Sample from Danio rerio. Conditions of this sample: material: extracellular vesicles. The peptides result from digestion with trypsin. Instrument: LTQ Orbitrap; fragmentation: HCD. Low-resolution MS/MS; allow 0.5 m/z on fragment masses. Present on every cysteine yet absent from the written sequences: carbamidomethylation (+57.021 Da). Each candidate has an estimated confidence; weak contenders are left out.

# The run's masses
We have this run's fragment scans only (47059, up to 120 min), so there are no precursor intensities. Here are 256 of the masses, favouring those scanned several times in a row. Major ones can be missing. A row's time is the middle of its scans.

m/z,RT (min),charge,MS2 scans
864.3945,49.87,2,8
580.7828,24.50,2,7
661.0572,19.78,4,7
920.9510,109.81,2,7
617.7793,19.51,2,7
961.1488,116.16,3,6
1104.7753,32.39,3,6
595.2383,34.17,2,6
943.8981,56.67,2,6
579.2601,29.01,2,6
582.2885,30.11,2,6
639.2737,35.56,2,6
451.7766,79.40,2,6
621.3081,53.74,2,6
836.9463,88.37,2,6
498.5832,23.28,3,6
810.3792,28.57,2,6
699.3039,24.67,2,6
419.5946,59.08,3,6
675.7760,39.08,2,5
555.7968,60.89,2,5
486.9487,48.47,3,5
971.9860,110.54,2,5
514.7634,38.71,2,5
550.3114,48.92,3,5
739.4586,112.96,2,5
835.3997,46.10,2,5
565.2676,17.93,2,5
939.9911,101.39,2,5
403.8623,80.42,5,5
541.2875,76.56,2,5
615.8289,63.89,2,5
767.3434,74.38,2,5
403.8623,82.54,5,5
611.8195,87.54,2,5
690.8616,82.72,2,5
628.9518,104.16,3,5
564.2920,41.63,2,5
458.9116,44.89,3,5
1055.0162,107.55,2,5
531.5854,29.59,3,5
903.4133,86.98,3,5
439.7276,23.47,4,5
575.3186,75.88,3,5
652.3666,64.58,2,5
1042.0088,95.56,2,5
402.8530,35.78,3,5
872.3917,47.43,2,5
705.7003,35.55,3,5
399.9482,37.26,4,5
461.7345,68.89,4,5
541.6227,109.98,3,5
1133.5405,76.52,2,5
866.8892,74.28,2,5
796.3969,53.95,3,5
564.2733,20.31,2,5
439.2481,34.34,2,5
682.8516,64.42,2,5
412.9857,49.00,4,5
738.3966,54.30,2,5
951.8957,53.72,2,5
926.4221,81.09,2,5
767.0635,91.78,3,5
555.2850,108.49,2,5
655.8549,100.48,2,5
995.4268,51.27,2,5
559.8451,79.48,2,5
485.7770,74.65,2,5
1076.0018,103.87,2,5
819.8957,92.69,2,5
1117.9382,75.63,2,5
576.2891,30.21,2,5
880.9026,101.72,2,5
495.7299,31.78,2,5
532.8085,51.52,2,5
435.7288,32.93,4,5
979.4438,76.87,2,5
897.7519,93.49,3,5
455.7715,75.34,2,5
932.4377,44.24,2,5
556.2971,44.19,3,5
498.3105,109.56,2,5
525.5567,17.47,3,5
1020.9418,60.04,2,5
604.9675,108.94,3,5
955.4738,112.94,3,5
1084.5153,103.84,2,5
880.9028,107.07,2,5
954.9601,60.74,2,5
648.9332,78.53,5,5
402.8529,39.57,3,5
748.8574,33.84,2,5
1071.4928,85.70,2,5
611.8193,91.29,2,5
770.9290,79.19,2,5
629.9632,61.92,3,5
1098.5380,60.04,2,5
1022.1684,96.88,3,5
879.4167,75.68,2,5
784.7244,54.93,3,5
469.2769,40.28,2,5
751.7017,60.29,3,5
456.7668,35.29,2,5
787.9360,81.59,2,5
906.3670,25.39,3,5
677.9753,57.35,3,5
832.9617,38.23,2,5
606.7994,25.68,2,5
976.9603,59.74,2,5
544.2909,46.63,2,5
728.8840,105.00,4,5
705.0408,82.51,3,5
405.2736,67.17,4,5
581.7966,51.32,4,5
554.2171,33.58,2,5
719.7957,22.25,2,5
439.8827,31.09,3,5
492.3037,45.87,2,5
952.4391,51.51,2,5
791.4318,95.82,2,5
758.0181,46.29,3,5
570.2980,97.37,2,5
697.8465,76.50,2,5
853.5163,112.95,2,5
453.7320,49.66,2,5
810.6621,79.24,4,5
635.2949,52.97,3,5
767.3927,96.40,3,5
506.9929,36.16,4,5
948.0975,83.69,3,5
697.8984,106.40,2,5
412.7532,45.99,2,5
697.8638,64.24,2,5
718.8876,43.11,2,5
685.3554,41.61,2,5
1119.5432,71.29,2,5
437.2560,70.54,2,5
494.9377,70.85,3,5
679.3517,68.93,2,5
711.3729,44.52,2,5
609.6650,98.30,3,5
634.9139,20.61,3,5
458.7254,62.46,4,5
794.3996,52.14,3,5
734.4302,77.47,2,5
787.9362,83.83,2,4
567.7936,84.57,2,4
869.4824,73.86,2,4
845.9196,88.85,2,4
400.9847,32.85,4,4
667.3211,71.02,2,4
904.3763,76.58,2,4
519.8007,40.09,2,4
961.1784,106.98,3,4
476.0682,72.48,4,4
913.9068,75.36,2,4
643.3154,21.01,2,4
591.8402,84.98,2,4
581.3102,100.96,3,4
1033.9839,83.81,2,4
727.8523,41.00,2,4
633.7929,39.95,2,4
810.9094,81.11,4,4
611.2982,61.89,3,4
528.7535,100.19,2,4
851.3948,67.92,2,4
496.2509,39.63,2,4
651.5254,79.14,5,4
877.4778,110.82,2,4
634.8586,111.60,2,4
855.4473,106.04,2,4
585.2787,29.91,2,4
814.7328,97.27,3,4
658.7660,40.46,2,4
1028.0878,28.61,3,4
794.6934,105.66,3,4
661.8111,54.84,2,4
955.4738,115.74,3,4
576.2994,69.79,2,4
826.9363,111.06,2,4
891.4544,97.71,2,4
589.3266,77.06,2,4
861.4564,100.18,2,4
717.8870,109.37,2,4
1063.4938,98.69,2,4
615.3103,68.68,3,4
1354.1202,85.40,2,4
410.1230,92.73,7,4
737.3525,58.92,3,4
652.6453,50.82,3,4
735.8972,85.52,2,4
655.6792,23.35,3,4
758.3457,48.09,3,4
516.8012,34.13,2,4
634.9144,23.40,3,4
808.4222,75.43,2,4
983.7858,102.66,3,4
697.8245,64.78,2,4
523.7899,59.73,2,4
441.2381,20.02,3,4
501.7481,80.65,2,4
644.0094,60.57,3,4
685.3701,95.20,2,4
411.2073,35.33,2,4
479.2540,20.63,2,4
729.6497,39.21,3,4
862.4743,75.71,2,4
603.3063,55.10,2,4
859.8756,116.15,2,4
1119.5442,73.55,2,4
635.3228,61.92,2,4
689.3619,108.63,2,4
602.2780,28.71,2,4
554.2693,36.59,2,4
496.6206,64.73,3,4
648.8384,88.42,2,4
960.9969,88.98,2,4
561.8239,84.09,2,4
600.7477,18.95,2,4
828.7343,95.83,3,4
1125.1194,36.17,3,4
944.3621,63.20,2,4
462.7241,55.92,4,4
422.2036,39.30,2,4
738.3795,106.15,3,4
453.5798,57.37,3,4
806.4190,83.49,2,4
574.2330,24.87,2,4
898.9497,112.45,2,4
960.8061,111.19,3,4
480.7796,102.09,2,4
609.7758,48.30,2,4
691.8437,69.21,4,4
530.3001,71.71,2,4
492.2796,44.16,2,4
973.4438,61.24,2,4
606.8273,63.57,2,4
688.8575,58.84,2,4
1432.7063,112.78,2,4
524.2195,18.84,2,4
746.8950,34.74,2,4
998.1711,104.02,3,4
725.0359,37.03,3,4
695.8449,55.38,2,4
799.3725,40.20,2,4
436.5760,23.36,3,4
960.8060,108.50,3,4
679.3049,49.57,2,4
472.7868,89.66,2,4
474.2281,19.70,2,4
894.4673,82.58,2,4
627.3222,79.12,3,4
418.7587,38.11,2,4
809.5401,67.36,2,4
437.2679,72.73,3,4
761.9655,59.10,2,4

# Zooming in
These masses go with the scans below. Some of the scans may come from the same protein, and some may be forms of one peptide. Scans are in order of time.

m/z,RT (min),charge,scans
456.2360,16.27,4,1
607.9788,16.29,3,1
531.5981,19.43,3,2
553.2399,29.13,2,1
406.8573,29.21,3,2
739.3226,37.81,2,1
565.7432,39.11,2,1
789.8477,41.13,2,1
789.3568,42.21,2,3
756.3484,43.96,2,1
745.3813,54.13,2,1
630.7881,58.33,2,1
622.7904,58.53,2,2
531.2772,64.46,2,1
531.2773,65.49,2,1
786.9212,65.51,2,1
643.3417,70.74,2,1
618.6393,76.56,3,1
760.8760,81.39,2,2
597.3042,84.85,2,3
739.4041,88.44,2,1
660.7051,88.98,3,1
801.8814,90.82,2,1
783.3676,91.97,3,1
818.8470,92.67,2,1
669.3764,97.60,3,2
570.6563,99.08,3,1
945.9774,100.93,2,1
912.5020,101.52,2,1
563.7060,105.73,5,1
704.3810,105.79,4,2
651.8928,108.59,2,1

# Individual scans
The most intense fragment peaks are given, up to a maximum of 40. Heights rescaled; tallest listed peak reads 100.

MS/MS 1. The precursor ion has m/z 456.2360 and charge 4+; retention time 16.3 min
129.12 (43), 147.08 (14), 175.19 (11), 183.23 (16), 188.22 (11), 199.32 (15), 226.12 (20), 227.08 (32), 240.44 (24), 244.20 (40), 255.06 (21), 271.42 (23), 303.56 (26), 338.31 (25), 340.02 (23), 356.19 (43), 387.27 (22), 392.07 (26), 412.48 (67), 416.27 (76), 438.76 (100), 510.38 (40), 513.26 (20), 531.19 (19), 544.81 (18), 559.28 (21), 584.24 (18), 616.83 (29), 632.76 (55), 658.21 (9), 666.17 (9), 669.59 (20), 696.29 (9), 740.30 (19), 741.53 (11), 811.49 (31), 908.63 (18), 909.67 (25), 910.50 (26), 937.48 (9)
Sequence: TKEEAPEEPAAEKPAPK [0.99]
Annotation: y1-H2O (129.12), y1 (147.08), y2-H2O (226.12), y2 (244.20), y9 3+ (303.56), y4 (412.48), y10-H2O 2+ (510.38), b5 (559.28), y11 2+ (584.24), y12 2+ or b12-H2O 2+ (632.76), y8 (811.49), y9 (908.63)

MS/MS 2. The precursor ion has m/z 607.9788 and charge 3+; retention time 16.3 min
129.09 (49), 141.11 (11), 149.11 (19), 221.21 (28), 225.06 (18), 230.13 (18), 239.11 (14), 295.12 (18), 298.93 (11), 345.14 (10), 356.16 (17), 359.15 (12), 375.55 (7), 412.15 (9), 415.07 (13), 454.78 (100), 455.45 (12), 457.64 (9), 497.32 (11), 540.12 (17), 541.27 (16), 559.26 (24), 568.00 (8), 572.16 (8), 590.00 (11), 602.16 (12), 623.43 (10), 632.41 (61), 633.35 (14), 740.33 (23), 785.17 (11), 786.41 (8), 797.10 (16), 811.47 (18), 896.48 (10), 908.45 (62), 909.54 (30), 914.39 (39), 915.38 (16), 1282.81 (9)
The same neutral mass as scan 1, in a different charge state and at about the same time. Shared peaks include scan 1's b5, y4, y8 and y9.
Sequence: TKEEAPEEPAAEKPAPK [0.99]
Annotation: y1-H2O (129.09), b2 (230.13), b3 (359.15), y4 (412.15), y9 2+ (454.78), b8 2+ (457.64), b5 (559.26), parent-H2O 3+ (602.16), y12-H2O 2+ (623.43), y12 2+ (632.41), y7 (740.33), y15 2+ (797.10), y8 (811.47), y9 (908.45), y9 M+1 (909.54), b8 (914.39), b8 M+1 (915.38)

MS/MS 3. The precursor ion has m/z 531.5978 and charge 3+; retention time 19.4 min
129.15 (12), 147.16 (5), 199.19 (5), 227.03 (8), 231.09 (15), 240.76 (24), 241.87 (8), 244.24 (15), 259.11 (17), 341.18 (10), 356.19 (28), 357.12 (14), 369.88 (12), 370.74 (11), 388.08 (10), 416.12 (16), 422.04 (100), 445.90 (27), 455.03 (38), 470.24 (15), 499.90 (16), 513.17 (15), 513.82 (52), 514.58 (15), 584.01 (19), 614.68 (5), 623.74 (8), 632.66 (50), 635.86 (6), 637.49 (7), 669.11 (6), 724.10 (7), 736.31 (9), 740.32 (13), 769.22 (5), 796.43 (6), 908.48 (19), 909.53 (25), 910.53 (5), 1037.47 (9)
Relative to scan 2, the neutral mass is about 229.14 Da lighter. Shared peaks include that scan's y7, y9, y9 2+ and y12 2+.
Sequence: EEAPEEPAAEKPAPK [0.99]
Annotation: y1-H2O (129.15), y1 (147.16), y2-NH3 (227.03), a2 (231.09), y2 (244.24), b2 (259.11), y12 3+ (422.04), y13 3+ or y9-H2O 2+ (445.90), y9 2+ (455.03), y11 2+ (584.01), y12 2+ (632.66), y7 (740.32), y9 (908.48), y10 (1037.47)

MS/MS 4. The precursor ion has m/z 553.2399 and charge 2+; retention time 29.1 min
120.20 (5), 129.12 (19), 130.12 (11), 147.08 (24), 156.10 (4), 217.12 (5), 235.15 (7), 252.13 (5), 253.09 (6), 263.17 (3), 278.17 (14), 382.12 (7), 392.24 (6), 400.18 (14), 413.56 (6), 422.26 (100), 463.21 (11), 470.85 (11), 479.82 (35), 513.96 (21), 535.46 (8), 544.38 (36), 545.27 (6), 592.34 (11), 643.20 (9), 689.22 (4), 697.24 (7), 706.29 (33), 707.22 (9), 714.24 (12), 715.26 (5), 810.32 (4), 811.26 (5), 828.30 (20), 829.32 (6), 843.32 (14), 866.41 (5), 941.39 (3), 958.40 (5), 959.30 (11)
Sequence: FDHNEANMK [0.99]
Annotation: y1-H2O (129.12), y1 (147.08), a2 (235.15), b2 (263.17), y2 (278.17), b3-H2O (382.12), y3 (392.24), b3 (400.18), y7 2+ (422.26), y4 (463.21), y8-H2O 2+ (470.85), y8 2+ (479.82), parent-H2O 2+ (544.38), y5 (592.34), b5 (643.20), y6-NH3 (689.22), b6-NH3 (697.24), y6 (706.29), y6 M+1 (707.22), b6 (714.24), b6 M+1 (715.26), b7-H2O (810.32), b7-NH3 (811.26), b7 (828.30), b7 M+1 (829.32), y7 (843.32), y8 (958.40), b8 (959.30)

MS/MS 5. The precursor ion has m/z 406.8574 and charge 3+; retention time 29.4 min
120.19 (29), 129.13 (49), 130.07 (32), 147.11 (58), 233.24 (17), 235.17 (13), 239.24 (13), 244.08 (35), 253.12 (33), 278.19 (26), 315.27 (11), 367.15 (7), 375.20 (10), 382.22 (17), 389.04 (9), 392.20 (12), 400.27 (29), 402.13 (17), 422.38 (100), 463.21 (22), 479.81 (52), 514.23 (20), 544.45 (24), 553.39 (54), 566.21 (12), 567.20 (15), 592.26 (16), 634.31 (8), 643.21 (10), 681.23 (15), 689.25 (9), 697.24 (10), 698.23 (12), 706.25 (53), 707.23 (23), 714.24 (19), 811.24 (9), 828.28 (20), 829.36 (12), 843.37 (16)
Relative to scan 4, this peptide measures about 113.09 Da heavier. Recurring here: that scan's y2, y3, y4, y5, y6, y7, y7 2+ and y8 2+.
Sequence: IFDHNEANMK [0.99]
Annotation: immonium F (120.19), y1-H2O (129.13), y1 (147.11), a2 (233.24), y2 (278.19), y3-NH3 (375.20), y3 (392.20), y7 2+ (422.38), y4 (463.21), y8 2+ (479.81), y9 2+ (553.39), y5 (592.26), y6-NH3 (689.25), y6 (706.25), y6 M+1 (707.23), y7 (843.37)

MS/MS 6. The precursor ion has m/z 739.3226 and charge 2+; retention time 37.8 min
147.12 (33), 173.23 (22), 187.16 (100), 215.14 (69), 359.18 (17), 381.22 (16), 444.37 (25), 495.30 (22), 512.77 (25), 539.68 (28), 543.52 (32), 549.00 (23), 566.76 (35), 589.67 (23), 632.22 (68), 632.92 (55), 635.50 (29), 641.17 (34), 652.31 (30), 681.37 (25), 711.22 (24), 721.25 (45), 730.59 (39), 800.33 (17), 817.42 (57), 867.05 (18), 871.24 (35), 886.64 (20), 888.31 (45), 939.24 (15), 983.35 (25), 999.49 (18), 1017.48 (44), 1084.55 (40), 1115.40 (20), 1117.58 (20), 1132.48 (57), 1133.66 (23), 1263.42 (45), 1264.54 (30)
Sequence: DVMDEAGQHNFSK [0.99]
Annotation: y1 (147.12), a2 (187.16), b2 (215.14), y3 (381.22), y4 (495.30), y10 2+ (566.76), y5 or y11 2+ (632.22), parent-H2O 2+ (730.59), y7-NH3 (800.33), y7 (817.42), y8 (888.31), b9 (983.35), y9-H2O (999.49), y9 (1017.48), y10-NH3 (1115.40), y10 (1132.48), y10 M+1 (1133.66), y11 (1263.42), y11 M+1 (1264.54)

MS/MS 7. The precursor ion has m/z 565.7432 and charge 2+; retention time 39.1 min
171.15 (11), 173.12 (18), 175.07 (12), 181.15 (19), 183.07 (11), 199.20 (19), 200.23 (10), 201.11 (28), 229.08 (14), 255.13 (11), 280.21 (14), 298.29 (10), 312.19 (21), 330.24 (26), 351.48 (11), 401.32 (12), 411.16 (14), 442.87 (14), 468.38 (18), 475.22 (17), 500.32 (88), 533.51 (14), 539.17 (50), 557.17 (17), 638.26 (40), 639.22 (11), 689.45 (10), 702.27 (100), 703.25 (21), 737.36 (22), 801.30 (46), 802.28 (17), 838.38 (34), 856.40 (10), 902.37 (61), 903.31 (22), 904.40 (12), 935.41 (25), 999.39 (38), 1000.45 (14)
Sequence: MPTVYGM(+15.99)CR [0.99]
Annotation: y1 (175.07), a2 (201.11), b2 (229.08), b3-H2O (312.19), b3 (330.24), y6 2+ (401.32), b4-H2O (411.16), y7-H2O 2+ (442.87), y8 2+ (500.32), y4 (539.17), y5 (702.27), y5 M+1 (703.25), y6 (801.30), y6 M+1 (802.28), y7 (902.37), y7 M+1 (903.31), y8 (999.39), y8 M+1 (1000.45)

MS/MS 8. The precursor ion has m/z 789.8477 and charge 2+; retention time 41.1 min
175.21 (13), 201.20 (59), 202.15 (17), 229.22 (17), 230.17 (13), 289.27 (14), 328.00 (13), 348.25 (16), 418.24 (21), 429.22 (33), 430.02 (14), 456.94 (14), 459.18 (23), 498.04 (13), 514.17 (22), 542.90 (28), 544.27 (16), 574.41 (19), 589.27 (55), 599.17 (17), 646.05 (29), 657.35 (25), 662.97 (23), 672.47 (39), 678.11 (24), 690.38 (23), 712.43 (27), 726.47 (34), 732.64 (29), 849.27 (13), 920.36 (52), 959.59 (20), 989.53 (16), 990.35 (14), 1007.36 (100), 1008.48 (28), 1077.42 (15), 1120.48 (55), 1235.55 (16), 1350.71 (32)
Sequence: DLN(+0.98)DLSETTNGENR [0.95]
Annotation: y1 (175.21), a2 (201.20), b2 (229.22), y2 (289.27), y3 (418.24), b4 (459.18), a5 (544.27), y5 (589.27), y6 (690.38), y13 2+ (732.64), y8 (920.36), y9-H2O (989.53), y9 (1007.36), y9 M+1 (1008.48), y10 (1120.48), y11 (1235.55), y12 (1350.71)

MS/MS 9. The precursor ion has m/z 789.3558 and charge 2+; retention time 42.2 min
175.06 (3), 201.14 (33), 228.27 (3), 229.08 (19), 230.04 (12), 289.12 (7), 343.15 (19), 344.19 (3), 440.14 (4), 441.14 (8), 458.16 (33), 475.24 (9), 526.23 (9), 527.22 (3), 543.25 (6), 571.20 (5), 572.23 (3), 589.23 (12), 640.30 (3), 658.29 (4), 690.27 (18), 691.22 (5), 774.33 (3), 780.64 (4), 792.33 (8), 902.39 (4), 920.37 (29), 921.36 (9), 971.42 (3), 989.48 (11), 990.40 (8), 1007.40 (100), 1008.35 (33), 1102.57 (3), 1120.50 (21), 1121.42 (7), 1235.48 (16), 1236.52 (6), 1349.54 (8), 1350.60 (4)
Compared with scan 8, this peptide measures about 0.98 Da lighter. The peaks in common include scan 8's y1, y2, y5, y6, y8, y9, y10 and y11.
Sequence: DLNDLSETTNGENR [0.99]
Annotation: y1 (175.06), a2 (201.14), b2 (229.08), y2 (289.12), b3 (343.15), b4-H2O (440.14), b4-NH3 (441.14), b4 (458.16), y4 (475.24), a5 (543.25), y5 (589.23), b6-H2O (640.30), b6 (658.29), y6 (690.27), y6 M+1 (691.22), y7-NH3 (774.33), y8-H2O (902.39), y8 (920.37), y8 M+1 (921.36), b9-H2O (971.42), b9 (989.48), y9 (1007.40), y9 M+1 (1008.35), y10-H2O (1102.57), y10 (1120.50), y10 M+1 (1121.42), y11 (1235.48), y11 M+1 (1236.52), y12 (1349.54), y12 M+1 (1350.60)

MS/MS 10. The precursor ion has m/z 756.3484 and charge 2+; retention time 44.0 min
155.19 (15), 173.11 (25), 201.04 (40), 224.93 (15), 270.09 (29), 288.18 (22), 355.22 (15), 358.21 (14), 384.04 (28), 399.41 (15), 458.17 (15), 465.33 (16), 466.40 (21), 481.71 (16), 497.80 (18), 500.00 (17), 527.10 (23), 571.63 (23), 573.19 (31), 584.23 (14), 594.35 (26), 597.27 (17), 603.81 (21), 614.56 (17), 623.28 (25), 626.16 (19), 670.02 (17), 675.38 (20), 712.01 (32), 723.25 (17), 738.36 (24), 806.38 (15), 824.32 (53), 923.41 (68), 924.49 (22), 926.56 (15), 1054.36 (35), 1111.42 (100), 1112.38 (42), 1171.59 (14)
Sequence: AESLGMVTEEGSSSK [0.99]
Annotation: a2 (173.11), b2 (201.04), b3-H2O (270.09), b3 (288.18), b5 (458.17), y5 (465.33), y6 (594.35), y12-H2O 2+ (603.81), y14-H2O 2+ (712.01), y7 (723.25), y8-H2O (806.38), y8 (824.32), y9 (923.41), y9 M+1 (924.49), y10 (1054.36), y11 (1111.42), y11 M+1 (1112.38)

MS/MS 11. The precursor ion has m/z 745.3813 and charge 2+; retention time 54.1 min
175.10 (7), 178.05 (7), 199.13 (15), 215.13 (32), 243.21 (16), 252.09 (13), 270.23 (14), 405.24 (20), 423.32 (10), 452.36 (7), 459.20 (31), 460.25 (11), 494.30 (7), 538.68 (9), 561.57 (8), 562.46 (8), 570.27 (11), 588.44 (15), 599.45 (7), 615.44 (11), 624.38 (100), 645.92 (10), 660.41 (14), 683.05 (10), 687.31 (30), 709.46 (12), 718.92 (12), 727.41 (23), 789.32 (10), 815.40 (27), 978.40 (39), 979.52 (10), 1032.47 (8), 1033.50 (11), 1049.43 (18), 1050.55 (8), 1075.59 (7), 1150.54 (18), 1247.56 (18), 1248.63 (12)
Sequence: ELPTAYQVEPNTK [0.99]
Annotation: a2 (215.13), b2 (243.21), b4-H2O (423.32), y4 (459.20), y4 M+1 (460.25), b5-H2O (494.30), y5-H2O (570.27), y5 (588.44), y11-H2O 2+ (615.44), y11 2+ (624.38), y6 (687.31), y7 (815.40), y8 (978.40), y8 M+1 (979.52), y9-NH3 (1032.47), y9 (1049.43), y9 M+1 (1050.55), y10 (1150.54), y11 (1247.56), y11 M+1 (1248.63)

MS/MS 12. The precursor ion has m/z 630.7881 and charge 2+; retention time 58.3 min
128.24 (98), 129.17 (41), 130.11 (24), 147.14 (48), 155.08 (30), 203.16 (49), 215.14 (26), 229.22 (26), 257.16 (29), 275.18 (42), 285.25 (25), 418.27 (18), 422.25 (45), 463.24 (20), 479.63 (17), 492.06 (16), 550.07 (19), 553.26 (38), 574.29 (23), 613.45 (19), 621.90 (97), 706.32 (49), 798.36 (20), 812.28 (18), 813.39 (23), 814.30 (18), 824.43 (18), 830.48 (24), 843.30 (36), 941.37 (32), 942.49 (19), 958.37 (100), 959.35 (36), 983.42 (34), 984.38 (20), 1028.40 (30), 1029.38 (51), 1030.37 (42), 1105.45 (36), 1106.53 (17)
Against scan 5, this peptide measures about 42.01 Da heavier. The peaks in common include that scan's y1, y4, y6, y7, y7 2+, y8 2+ and y9 2+.
Sequence: (+42.01)-IFDHNEANMK [0.80]; alternatively something unlisted [0.20]
Annotation: a1 (128.24), y1 (147.14), a2 (275.18), b2-H2O (285.25), b3 (418.27), y7 2+ (422.25), y4 (463.24), y8 2+ (479.63), y9 2+ (553.26), y5-H2O (574.29), parent-H2O 2+ (621.90), y6 (706.32), b6 (798.36), y7 (843.30), y8 (958.37), y8 M+1 (959.35), b8 (983.42), b8 M+1 (984.38), y9 (1105.45), y9 M+1 (1106.53)

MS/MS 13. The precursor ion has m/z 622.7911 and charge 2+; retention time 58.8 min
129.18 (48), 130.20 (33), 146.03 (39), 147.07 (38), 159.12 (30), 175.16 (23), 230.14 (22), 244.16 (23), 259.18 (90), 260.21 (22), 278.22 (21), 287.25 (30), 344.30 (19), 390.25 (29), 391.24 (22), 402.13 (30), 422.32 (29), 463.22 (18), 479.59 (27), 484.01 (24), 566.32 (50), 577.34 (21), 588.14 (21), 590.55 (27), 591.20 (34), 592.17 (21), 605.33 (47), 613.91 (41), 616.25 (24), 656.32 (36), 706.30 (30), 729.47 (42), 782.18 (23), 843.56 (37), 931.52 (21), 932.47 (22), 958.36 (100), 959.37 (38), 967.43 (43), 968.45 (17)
Sequence: (+26.02)-IFDHNEANMK [0.40]; alternatively something unlisted [0.60]
Annotation: y1-H2O (129.18), a2 (259.18), y2 (278.22), b2 (287.25), b3 (402.13), y7 2+ (422.32), y4 (463.22), y8 2+ (479.59), parent-H2O 2+ (613.91), y6 (706.30), b6 (782.18), y7 (843.56), y8 (958.36), y8 M+1 (959.37), b8 (967.43), b8 M+1 (968.45)

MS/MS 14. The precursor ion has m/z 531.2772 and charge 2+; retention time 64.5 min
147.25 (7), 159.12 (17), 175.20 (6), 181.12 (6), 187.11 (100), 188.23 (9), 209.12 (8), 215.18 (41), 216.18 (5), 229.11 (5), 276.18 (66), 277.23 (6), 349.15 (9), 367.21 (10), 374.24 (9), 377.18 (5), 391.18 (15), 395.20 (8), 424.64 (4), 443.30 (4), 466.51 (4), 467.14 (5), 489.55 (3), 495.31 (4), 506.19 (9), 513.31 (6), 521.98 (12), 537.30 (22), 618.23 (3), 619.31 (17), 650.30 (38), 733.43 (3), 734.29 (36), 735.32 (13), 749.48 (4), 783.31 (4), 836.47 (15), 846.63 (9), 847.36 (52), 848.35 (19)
Sequence: KSQVVEDEK [0.95]
Annotation: y1 (147.25), b2 (216.18), y2 (276.18), y3-NH3 (374.24), y3 (391.18), b4 (443.30), y5 (619.31), y7 (846.63)

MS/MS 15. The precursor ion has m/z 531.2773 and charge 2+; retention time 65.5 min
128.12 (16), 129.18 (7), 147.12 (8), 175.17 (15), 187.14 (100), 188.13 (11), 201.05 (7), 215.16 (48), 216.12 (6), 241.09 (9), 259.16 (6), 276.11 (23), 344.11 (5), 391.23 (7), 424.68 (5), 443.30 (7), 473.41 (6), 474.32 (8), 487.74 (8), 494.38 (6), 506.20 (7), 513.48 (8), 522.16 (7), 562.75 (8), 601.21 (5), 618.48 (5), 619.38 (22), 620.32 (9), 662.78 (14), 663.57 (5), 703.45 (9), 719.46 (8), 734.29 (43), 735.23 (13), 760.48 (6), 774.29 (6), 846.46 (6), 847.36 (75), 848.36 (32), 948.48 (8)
The same precursor as scan 14. The peaks in common include that scan's b2, b4, y1, y2, y3, y5 and y7.
Sequence: KSQVVEDEK [0.85]; alternatively something unlisted [0.15]
Annotation: y1 (147.12), b2 (216.12), y2-NH3 (259.16), y2 (276.11), b3 (344.11), y3 (391.23), b4 (443.30), y5-H2O (601.21), y5 (619.38), y5 M+1 (620.32), y7 (846.46)

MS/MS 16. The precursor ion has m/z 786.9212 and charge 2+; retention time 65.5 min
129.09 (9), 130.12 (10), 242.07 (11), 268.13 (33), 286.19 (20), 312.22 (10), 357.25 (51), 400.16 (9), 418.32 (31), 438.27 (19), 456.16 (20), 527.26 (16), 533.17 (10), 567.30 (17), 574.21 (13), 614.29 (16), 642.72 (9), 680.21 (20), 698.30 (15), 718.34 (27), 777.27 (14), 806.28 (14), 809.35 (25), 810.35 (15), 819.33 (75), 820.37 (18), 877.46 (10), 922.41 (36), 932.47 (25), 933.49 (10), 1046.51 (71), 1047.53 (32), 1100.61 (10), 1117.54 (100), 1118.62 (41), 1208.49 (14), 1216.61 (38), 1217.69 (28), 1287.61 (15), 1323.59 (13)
Sequence: ATLAVANITNADAATR [0.99]
Annotation: b3-H2O (268.13), b3 (286.19), b4 (357.25), y4-H2O (400.16), y4 (418.32), b5-H2O (438.27), b5 (456.16), b6 (527.26), y5 (533.17), y7 (718.34), y8 (819.33), y8 M+1 (820.37), y9 (932.47), y9 M+1 (933.49), y10 (1046.51), y10 M+1 (1047.53), y11-NH3 (1100.61), y11 (1117.54), y11 M+1 (1118.62), y12 (1216.61), y12 M+1 (1217.69), y13 (1287.61)

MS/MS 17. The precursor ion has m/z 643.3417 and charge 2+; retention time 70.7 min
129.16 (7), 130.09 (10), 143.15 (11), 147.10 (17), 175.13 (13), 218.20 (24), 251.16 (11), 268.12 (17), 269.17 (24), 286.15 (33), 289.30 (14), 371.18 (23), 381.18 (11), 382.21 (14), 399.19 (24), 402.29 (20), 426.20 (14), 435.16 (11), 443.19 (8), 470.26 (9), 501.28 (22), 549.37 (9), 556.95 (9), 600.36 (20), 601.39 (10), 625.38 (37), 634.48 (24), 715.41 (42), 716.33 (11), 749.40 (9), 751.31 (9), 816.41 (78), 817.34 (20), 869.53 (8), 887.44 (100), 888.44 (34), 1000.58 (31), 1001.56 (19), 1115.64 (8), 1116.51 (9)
Sequence: (+42.01)-QDIATDVVLNR [0.60]; alternatively something unlisted [0.40]
Annotation: a1 (143.15), y1 (175.13), b2-H2O (268.12), b2-NH3 (269.17), b2 (286.15), y2 (289.30), a3 (371.18), b3-H2O (381.18), b3-NH3 (382.21), b3 (399.19), y3 (402.29), b4 (470.26), y4 (501.28), y10-H2O 2+ (549.37), y5 (600.36), y5 M+1 (601.39), parent-H2O 2+ (634.48), y6 (715.41), y6 M+1 (716.33), y7 (816.41), y7 M+1 (817.34), y8-H2O (869.53), y8 (887.44), y8 M+1 (888.44), y9 (1000.58), y9 M+1 (1001.56), y10 (1115.64)

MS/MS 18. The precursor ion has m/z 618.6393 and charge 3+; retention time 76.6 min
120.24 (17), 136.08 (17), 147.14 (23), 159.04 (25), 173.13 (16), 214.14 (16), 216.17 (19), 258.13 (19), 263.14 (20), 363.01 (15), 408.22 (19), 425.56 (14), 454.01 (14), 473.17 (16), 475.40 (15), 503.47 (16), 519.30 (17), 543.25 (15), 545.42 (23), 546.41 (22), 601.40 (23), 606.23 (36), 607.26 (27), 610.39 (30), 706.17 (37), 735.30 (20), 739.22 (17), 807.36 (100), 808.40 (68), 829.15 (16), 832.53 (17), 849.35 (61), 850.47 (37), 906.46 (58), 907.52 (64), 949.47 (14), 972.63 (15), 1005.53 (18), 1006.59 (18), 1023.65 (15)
Sequence: RQFIFDVVNEGGESEK [0.99]
Annotation: y1 (147.14), y2-H2O (258.13), y8 2+ (425.56), b7 2+ (454.01), b8 2+ (503.47), b4 (545.42), y6 (606.23), y7 (735.30), b6 (807.36), y8 or y15 2+ (849.35), b7 (906.46), b8 (1005.53)

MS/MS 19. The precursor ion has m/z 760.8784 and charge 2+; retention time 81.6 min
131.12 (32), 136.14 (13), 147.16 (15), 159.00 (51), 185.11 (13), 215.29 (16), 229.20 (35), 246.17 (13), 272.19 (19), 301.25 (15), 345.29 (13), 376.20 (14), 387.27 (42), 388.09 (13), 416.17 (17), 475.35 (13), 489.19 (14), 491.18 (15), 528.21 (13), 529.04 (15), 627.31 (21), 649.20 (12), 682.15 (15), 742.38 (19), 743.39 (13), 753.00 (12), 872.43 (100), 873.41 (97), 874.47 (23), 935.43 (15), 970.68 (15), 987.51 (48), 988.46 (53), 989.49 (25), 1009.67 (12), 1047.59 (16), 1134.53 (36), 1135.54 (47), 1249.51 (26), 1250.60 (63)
Sequence: SALDFDPTEEAVVK [0.99]
Annotation: a2 (131.12), y1 (147.16), b2 (159.00), y2 (246.17), b3 (272.19), y3 (345.29), b4 (387.27), b4 M+1 (388.09), y4 (416.17), y5-NH3 (528.21), b6 (649.20), y12 2+ (682.15), y8 (872.43), y9 (987.51), y10 (1134.53), y11 (1249.51)

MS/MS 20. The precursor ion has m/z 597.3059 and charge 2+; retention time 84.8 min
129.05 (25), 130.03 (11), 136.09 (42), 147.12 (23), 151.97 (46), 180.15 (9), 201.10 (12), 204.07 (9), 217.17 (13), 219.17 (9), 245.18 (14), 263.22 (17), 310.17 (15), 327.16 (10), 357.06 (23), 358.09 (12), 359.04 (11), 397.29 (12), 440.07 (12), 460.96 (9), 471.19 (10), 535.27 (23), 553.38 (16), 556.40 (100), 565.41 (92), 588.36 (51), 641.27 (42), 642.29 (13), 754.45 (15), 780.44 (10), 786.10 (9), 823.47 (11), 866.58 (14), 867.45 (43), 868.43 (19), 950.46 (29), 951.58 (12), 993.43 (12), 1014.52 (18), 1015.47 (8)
Sequence: (+42.01)-HM(+15.99)LLPFSYK [0.85]; alternatively something unlisted [0.15]
Annotation: y1-H2O (129.05), immonium Y (136.09), y1 (147.12), a1 (151.97), b1 (180.15), y2 (310.17), b2 (327.16), y3 (397.29), b3 (440.07), b4-H2O (535.27), b4 (553.38), parent-H2O 2+ (588.36), y5 (641.27), y5 M+1 (642.29), y6 (754.45), y7 (867.45), y7 M+1 (868.43), y8 (1014.52), y8 M+1 (1015.47)

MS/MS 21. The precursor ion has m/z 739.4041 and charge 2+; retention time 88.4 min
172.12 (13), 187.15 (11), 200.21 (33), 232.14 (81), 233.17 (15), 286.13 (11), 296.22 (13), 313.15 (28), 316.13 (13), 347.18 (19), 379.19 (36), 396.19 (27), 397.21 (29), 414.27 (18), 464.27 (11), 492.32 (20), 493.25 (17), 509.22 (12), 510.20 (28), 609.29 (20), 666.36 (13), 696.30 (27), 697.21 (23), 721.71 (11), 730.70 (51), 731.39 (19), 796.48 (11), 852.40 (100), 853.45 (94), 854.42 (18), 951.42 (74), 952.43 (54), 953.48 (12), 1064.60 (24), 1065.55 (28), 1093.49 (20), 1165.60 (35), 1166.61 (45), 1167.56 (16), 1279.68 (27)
Sequence: QALTLVGVSVYN(+0.98)GR [0.98]
Annotation: a2 (172.12), b2 (200.21), y2 (232.14), b3-NH3 (296.22), b3 (313.15), y3 (347.18), b4-H2O (396.19), b4-NH3 (397.21), b4 (414.27), b5-H2O (509.22), y4 (510.20), y5 or b6-NH3 (609.29), b7-NH3 (666.36), y6 (696.30), parent-H2O 2+ (730.70), y8 (852.40), y9 (951.42), y9 M+1 (952.43), y10 (1064.60), y11 (1165.60)

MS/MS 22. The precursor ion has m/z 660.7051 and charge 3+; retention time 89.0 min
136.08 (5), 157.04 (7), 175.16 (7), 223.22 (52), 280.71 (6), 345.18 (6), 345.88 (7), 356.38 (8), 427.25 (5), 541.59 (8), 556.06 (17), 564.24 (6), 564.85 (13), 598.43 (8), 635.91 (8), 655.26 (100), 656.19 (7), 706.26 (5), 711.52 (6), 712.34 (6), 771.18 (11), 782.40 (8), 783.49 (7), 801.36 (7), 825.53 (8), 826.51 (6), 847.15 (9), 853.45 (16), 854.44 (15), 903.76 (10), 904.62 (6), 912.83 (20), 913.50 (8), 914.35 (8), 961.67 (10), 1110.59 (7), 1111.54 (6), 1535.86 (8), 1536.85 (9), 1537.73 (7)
Sequence: RGLISALAAPVLEEDRNR [0.99]
Annotation: y1-H2O (157.04), y1 (175.16), y3 2+ (223.22), y4 2+ (280.71), y5 2+ (345.18), b7 2+ (356.38), y9-NH3 2+ (556.06), y9 2+ (564.24), b6 (598.43), b7 (711.52), y14 2+ (771.18), b8 (782.40), y6-NH3 (801.36), b9 (853.45), b17 2+ or y17-H2O 2+ (903.76), y17 2+ (912.83), y7-H2O (913.50), y7-NH3 (914.35), y9-NH3 (1110.59), y9-NH3 M+1 (1111.54), b15 (1535.86), b15 M+1 (1536.85)

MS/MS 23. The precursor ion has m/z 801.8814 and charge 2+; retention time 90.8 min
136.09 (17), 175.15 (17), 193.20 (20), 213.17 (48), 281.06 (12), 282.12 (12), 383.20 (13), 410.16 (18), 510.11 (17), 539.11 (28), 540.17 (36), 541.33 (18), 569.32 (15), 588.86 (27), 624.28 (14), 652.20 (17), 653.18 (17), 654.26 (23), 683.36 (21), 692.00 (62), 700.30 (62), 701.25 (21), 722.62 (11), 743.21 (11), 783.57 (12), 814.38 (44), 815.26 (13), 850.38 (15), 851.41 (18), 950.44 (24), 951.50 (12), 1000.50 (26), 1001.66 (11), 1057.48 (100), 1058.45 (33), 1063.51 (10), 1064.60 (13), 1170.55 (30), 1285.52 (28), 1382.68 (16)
Sequence: GYPDIGWNPIEGER [0.99]
Annotation: immonium Y (136.09), y1 (175.15), a2 (193.20), y6-NH3 (683.36), y12 2+ (692.00), y6 (700.30), y6 M+1 (701.25), y7 (814.38), y7 M+1 (815.26), y8 (1000.50), y8 M+1 (1001.66), y9 (1057.48), y9 M+1 (1058.45), y10 (1170.55), y11 (1285.52), y12 (1382.68)

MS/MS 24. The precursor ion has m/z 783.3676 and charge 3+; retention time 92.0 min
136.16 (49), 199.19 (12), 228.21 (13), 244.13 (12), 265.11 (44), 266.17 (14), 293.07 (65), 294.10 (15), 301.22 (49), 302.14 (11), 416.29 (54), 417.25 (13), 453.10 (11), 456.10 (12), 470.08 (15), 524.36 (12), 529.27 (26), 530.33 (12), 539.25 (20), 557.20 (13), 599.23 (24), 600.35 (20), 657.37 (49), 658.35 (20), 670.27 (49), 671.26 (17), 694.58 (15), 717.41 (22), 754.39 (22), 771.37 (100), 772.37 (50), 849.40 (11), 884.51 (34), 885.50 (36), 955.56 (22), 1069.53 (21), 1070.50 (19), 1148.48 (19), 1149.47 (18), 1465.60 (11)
Sequence: YEYTYETESLNALNGAIN(+0.98)GPK [0.98]
Annotation: immonium Y (136.16), y2 (244.13), a2 (265.11), b2 (293.07), y3 (301.22), y4 (416.29), y4 M+1 (417.25), b3 (456.10), y5 (529.27), y5 M+1 (530.33), b4-H2O (539.25), b4 (557.20), y6 (600.35), y7 (657.37), y7 M+1 (658.35), y8-NH3 (754.39), y8 (771.37), y8 M+1 (772.37), b6 (849.40), y9 (884.51), y10 (955.56), y11 (1069.53), b9-H2O (1148.48)

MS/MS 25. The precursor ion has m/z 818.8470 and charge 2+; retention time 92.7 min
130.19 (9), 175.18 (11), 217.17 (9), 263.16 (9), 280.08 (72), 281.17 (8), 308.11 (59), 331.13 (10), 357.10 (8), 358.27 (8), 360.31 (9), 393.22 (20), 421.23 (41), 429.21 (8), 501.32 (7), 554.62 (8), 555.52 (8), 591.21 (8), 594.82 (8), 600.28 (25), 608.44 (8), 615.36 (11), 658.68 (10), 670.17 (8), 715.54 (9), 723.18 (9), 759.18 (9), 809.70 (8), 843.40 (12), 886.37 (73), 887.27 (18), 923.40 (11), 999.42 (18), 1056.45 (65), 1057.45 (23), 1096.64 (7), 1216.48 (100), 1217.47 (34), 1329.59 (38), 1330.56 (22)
Sequence: CFICGIGNDYFDR [0.99]
Annotation: y1 (175.18), a2 (280.08), b2 (308.11), a3 (393.22), b3 (421.23), y4 (600.28), parent-H2O 2+ (809.70), y7 (886.37), y7 M+1 (887.27), y8 (999.42), y9 (1056.45), y9 M+1 (1057.45), y10 (1216.48), y10 M+1 (1217.47), y11 (1329.59)

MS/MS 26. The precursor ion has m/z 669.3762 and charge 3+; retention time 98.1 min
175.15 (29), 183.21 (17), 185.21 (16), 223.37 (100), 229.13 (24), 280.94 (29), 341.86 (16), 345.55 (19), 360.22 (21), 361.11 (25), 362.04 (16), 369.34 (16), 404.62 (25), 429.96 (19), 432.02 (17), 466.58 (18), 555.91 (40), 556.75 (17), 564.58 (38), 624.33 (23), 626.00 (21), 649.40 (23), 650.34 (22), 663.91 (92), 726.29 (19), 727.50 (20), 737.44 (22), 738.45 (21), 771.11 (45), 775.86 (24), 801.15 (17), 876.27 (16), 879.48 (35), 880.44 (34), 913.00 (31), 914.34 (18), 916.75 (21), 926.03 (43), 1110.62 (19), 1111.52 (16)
Relative to scan 22, the neutral mass is about 26.01 Da heavier. Shared peaks include scan 22's y1, y3 2+, y4 2+, y9 2+, y14 2+ and y17 2+. Shifted by that mass, divided by the ion's charge: that scan's b6 to 624.33, b7 to 737.44, b7 2+ to 369.34, b9 to 879.48.
Sequence: (+26.02)-RGLISALAAPVLEEDRNR [0.80]; alternatively something unlisted [0.20]
Annotation: y1 (175.15), b1 (183.21), y3 2+ (223.37), y4 2+ (280.94), b7 2+ (369.34), b8 2+ (404.62), y9 2+ (564.58), b6 (624.33), y13 2+ (727.50), b7 (737.44), y14 2+ (771.11), b9 (879.48), y17 2+ (913.00), y7-NH3 (914.34), b17 2+ (916.75)

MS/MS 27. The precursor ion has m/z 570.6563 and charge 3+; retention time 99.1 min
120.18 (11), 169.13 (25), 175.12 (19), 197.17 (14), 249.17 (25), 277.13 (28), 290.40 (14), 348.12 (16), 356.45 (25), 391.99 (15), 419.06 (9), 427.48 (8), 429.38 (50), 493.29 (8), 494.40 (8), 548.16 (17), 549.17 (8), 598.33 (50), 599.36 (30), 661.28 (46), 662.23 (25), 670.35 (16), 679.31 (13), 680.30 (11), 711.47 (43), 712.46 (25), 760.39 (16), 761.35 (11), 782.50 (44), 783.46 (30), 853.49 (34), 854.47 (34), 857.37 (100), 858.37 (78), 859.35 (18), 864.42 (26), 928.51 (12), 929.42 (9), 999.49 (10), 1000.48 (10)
Relative to scan 22, this peptide measures about 270.15 Da lighter. The peaks in common include that scan's b6, b7, b7 2+, b8, b9 and y1. Moved by the same mass, divided by the ion's charge: scan 22's y9 2+ to 429.38 (y7 2+ here).
Sequence: RGLISALAAPVLEEDR [0.99]
Annotation: y1 (175.12), b2-NH3 (197.17), b7 2+ (356.45), b8 2+ (391.99), y3 (419.06), b9 2+ (427.48), y7 2+ (429.38), y4 (548.16), y4 M+1 (549.17), b6 (598.33), y5 (661.28), y5 M+1 (662.23), b7 (711.47), b7 M+1 (712.46), y6 (760.39), b8 (782.50), b9 (853.49), y7 (857.37), y8 (928.51), y8 M+1 (929.42), y9 (999.49)

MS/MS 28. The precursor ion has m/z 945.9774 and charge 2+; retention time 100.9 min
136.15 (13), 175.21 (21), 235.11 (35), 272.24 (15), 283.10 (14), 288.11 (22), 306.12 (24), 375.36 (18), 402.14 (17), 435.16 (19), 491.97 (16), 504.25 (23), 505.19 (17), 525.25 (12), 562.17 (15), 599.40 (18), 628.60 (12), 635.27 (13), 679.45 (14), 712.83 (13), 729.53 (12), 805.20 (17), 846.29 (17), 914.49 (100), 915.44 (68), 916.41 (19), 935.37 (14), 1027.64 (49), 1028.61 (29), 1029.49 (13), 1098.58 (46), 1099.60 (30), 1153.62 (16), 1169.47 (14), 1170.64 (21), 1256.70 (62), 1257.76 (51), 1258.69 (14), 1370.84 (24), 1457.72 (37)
Sequence: M(+15.99)SAESLSAALPEALEISR [0.99]
Annotation: y1 (175.21), b2 (235.11), b3-H2O (288.11), b3 (306.12), y3 (375.36), b4 (435.16), y4 (504.25), y5-H2O (599.40), b6 (635.27), b9-H2O (846.29), y8 (914.49), y8 M+1 (915.44), y9 (1027.64), y9 M+1 (1028.61), y10 (1098.58), y10 M+1 (1099.60), y12 (1256.70), y12 M+1 (1257.76)

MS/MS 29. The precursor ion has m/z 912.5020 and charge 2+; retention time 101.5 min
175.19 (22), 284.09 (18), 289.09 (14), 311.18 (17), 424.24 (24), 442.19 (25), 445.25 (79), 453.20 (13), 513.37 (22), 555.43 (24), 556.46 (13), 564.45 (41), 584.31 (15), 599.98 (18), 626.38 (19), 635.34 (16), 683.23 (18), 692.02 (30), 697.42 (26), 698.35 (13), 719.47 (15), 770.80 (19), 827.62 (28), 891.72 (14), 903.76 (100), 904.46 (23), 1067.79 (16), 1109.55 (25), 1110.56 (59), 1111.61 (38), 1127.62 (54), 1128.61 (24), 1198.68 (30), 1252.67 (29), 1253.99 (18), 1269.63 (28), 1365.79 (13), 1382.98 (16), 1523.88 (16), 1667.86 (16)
Relative to scan 22, this peptide measures about 156.10 Da lighter. The peaks in common include that scan's y1, y9 2+ and y14 2+. Shifted by that mass: that scan's b6 to 442.19 (b5 here), b7 to 555.43 (b6 here), b8 to 626.38 (b7 here), b9 to 697.42 (b8 here).
Sequence: GLISALAAPVLEEDRNR [0.99]
Annotation: y1 (175.19), b3 (284.09), y2 (289.09), b5-H2O (424.24), b5 (442.19), y3 (445.25), b6 (555.43), y9 2+ (564.45), y10 2+ (599.98), b7 (626.38), y11 2+ (635.34), y12 2+ (692.02), b8 (697.42), b8 M+1 (698.35), y14 2+ (770.80), y15 2+ (827.62), parent-H2O 2+ (903.76), parent-NH3 2+ (904.46), y9-H2O (1109.55), y9-NH3 (1110.56), y9-NH3 M+1 (1111.61), y9 (1127.62), y9 M+1 (1128.61), y10 (1198.68), y11-NH3 (1252.67), y11 (1269.63), y12-NH3 (1365.79), y12 (1382.98), y14-NH3 (1523.88)

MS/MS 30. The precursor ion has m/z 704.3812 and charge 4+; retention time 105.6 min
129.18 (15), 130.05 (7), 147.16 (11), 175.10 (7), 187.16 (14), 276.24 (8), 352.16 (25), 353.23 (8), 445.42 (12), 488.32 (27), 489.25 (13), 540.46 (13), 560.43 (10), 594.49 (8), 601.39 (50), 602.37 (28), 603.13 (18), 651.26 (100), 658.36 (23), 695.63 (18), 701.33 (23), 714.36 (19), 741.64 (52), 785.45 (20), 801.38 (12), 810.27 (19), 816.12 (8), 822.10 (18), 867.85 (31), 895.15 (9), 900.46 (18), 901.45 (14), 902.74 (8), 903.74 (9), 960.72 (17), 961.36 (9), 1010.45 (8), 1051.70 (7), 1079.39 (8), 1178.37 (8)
Sequence: TLHLDDSIDSVHPIQDKDAILSILR [0.99]
Annotation: y1 (175.10), a2 (187.16), b3 (352.16), b3 M+1 (353.23), b12 3+ (445.42), y4 (488.32), y14 3+ or b10-H2O 2+ (540.46), y5 (601.39), b12-H2O 2+ (658.36), b19 3+ or y19-H2O 3+ (701.33), y6 (714.36), y13 2+ (741.64), y7 (785.45), y14-NH3 2+ or y14-H2O 2+ (801.38), y14 2+ (810.27), y22 3+ (822.10), y23 3+ (867.85), y8 (900.46), y17 2+ (960.72), b9 (1010.45), y19-H2O 2+ (1051.70), b10-H2O (1079.39)

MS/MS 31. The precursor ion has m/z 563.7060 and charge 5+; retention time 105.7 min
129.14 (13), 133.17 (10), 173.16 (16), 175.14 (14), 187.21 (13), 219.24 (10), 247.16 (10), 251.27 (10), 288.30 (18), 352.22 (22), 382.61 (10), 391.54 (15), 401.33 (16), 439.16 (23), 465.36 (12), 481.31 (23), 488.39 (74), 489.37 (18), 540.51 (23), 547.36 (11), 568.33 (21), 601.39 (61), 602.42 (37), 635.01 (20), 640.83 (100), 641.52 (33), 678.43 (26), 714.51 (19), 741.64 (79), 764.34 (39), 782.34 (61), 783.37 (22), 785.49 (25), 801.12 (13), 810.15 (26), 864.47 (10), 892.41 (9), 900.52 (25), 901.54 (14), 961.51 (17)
Same neutral mass as scan 30, at another charge and at about the same time. Recurring here: scan 30's y1, y4, y5, y6, y7, y8, y13 2+ and y14 2+.
Sequence: TLHLDDSIDSVHPIQDKDAILSILR [0.99]
Annotation: y1 (175.14), a2 (187.21), y2 (288.30), b3 (352.22), y3 (401.33), b4 (465.36), y4 (488.39), y4 M+1 (489.37), y14 3+ or b10-H2O 2+ (540.51), y5 (601.39), y17 3+ (640.83), y6 (714.51), y13 2+ (741.64), b7-H2O (764.34), b7 (782.34), b7 M+1 (783.37), y7 (785.49), y14-H2O 2+ (801.12), y14 2+ (810.15), y8 (900.52), y8 M+1 (901.54)

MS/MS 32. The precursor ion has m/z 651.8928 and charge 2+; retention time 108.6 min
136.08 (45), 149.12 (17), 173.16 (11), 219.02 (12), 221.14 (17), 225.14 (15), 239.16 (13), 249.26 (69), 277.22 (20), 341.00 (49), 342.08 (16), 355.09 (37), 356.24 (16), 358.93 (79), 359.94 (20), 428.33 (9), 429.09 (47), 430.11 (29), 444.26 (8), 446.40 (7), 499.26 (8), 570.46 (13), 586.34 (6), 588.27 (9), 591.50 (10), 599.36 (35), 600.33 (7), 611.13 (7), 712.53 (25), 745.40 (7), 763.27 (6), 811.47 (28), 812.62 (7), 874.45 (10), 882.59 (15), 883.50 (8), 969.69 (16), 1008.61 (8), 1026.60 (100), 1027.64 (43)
Sequence: YIGSAVLPLLTR [0.99]
Annotation: a2 (249.26), b2 (277.22), y11 2+ (570.46), y5 (599.36), y5 M+1 (600.33), y6 (712.53), y7 (811.47), y7 M+1 (812.62), y8 (882.59), y8 M+1 (883.50), y9 (969.69), y10-H2O (1008.61), y10 (1026.60)

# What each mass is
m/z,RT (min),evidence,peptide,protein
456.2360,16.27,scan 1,TKEEAPEEPAAEKPAPK,ryr3
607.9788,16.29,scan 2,TKEEAPEEPAAEKPAPK,ryr3
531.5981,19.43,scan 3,EEAPEEPAAEKPAPK,ryr3
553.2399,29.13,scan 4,FDHNEANMK,apobb.1
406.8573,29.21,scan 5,IFDHNEANMK,apobb.1
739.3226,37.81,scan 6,DVMDEAGQHNFSK,ryr3
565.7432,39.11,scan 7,MPTVYGM(+15.99)CR,apobb.1
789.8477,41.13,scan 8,DLN(+0.98)DLSETTNGENR,apobb.1
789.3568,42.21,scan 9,DLNDLSETTNGENR,apobb.1
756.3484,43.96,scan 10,AESLGMVTEEGSSSK,ryr3
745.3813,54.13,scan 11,ELPTAYQVEPNTK,ryr3
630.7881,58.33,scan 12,(+42.01)-IFDHNEANMK (uncertain),"apobb.1, if the peptide is right"
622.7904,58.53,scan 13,(+26.02)-IFDHNEANMK (only a guess),"apobb.1, if the peptide is right"
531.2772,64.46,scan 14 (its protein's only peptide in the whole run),KSQVVEDEK,atp8b5b (rests on one peptide)
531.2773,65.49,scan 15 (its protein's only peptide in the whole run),KSQVVEDEK,atp8b5b (rests on one peptide)
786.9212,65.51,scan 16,ATLAVANITNADAATR,stom
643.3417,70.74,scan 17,(+42.01)-QDIATDVVLNR (uncertain),"apobb.1, if the peptide is right"
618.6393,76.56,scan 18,RQFIFDVVNEGGESEK,ryr3
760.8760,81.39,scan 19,SALDFDPTEEAVVK,ryr3
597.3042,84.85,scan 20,(+42.01)-HM(+15.99)LLPFSYK,apobb.1
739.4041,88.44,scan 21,QALTLVGVSVYN(+0.98)GR,apobb.1
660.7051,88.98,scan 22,RGLISALAAPVLEEDRNR,apobb.1
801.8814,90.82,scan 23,GYPDIGWNPIEGER,ryr3
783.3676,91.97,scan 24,YEYTYETESLNALNGAIN(+0.98)GPK,apobb.1
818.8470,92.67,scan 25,CFICGIGNDYFDR,ryr3
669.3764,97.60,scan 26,(+26.02)-RGLISALAAPVLEEDRNR (uncertain),"apobb.1, if the peptide is right"
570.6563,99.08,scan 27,RGLISALAAPVLEEDR,apobb.1
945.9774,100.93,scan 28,M(+15.99)SAESLSAALPEALEISR,apobb.1
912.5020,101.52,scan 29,GLISALAAPVLEEDRNR,apobb.1
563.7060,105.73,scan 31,TLHLDDSIDSVHPIQDKDAILSILR,apobb.1
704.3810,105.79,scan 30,TLHLDDSIDSVHPIQDKDAILSILR,apobb.1
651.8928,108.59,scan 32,YIGSAVLPLLTR,ryr3

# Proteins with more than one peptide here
- Scans 1, 2, 3, 6, 10, 11, 18, 19, 23, 25 and 32: 10 peptides of Ryanodine receptor 3 isoform X3 (ryr3, A0A8M3AWD0). These scans cover residues 1434-1446, 2193-2206, 2426-2437, 3711-3725, 3793-3805, 4067-4082, 4345-4361, 4567-4580 and 4778-4790 of its 4857 residues.
- Scans 4, 5, 7, 8, 9, 20, 21, 22, 24, 27, 28, 29, 30 and 31: 12 peptides of Apolipoprotein Bb, tandem duplicate 1 isoform X1 (apobb.1, A0A8M2B7H0). These scans cover residues 38-58, 141-158, 160-168, 245-253, 264-326 and 340-357 of its 3739 residues. Scans 12, 13, 17 and 26 may belong here too.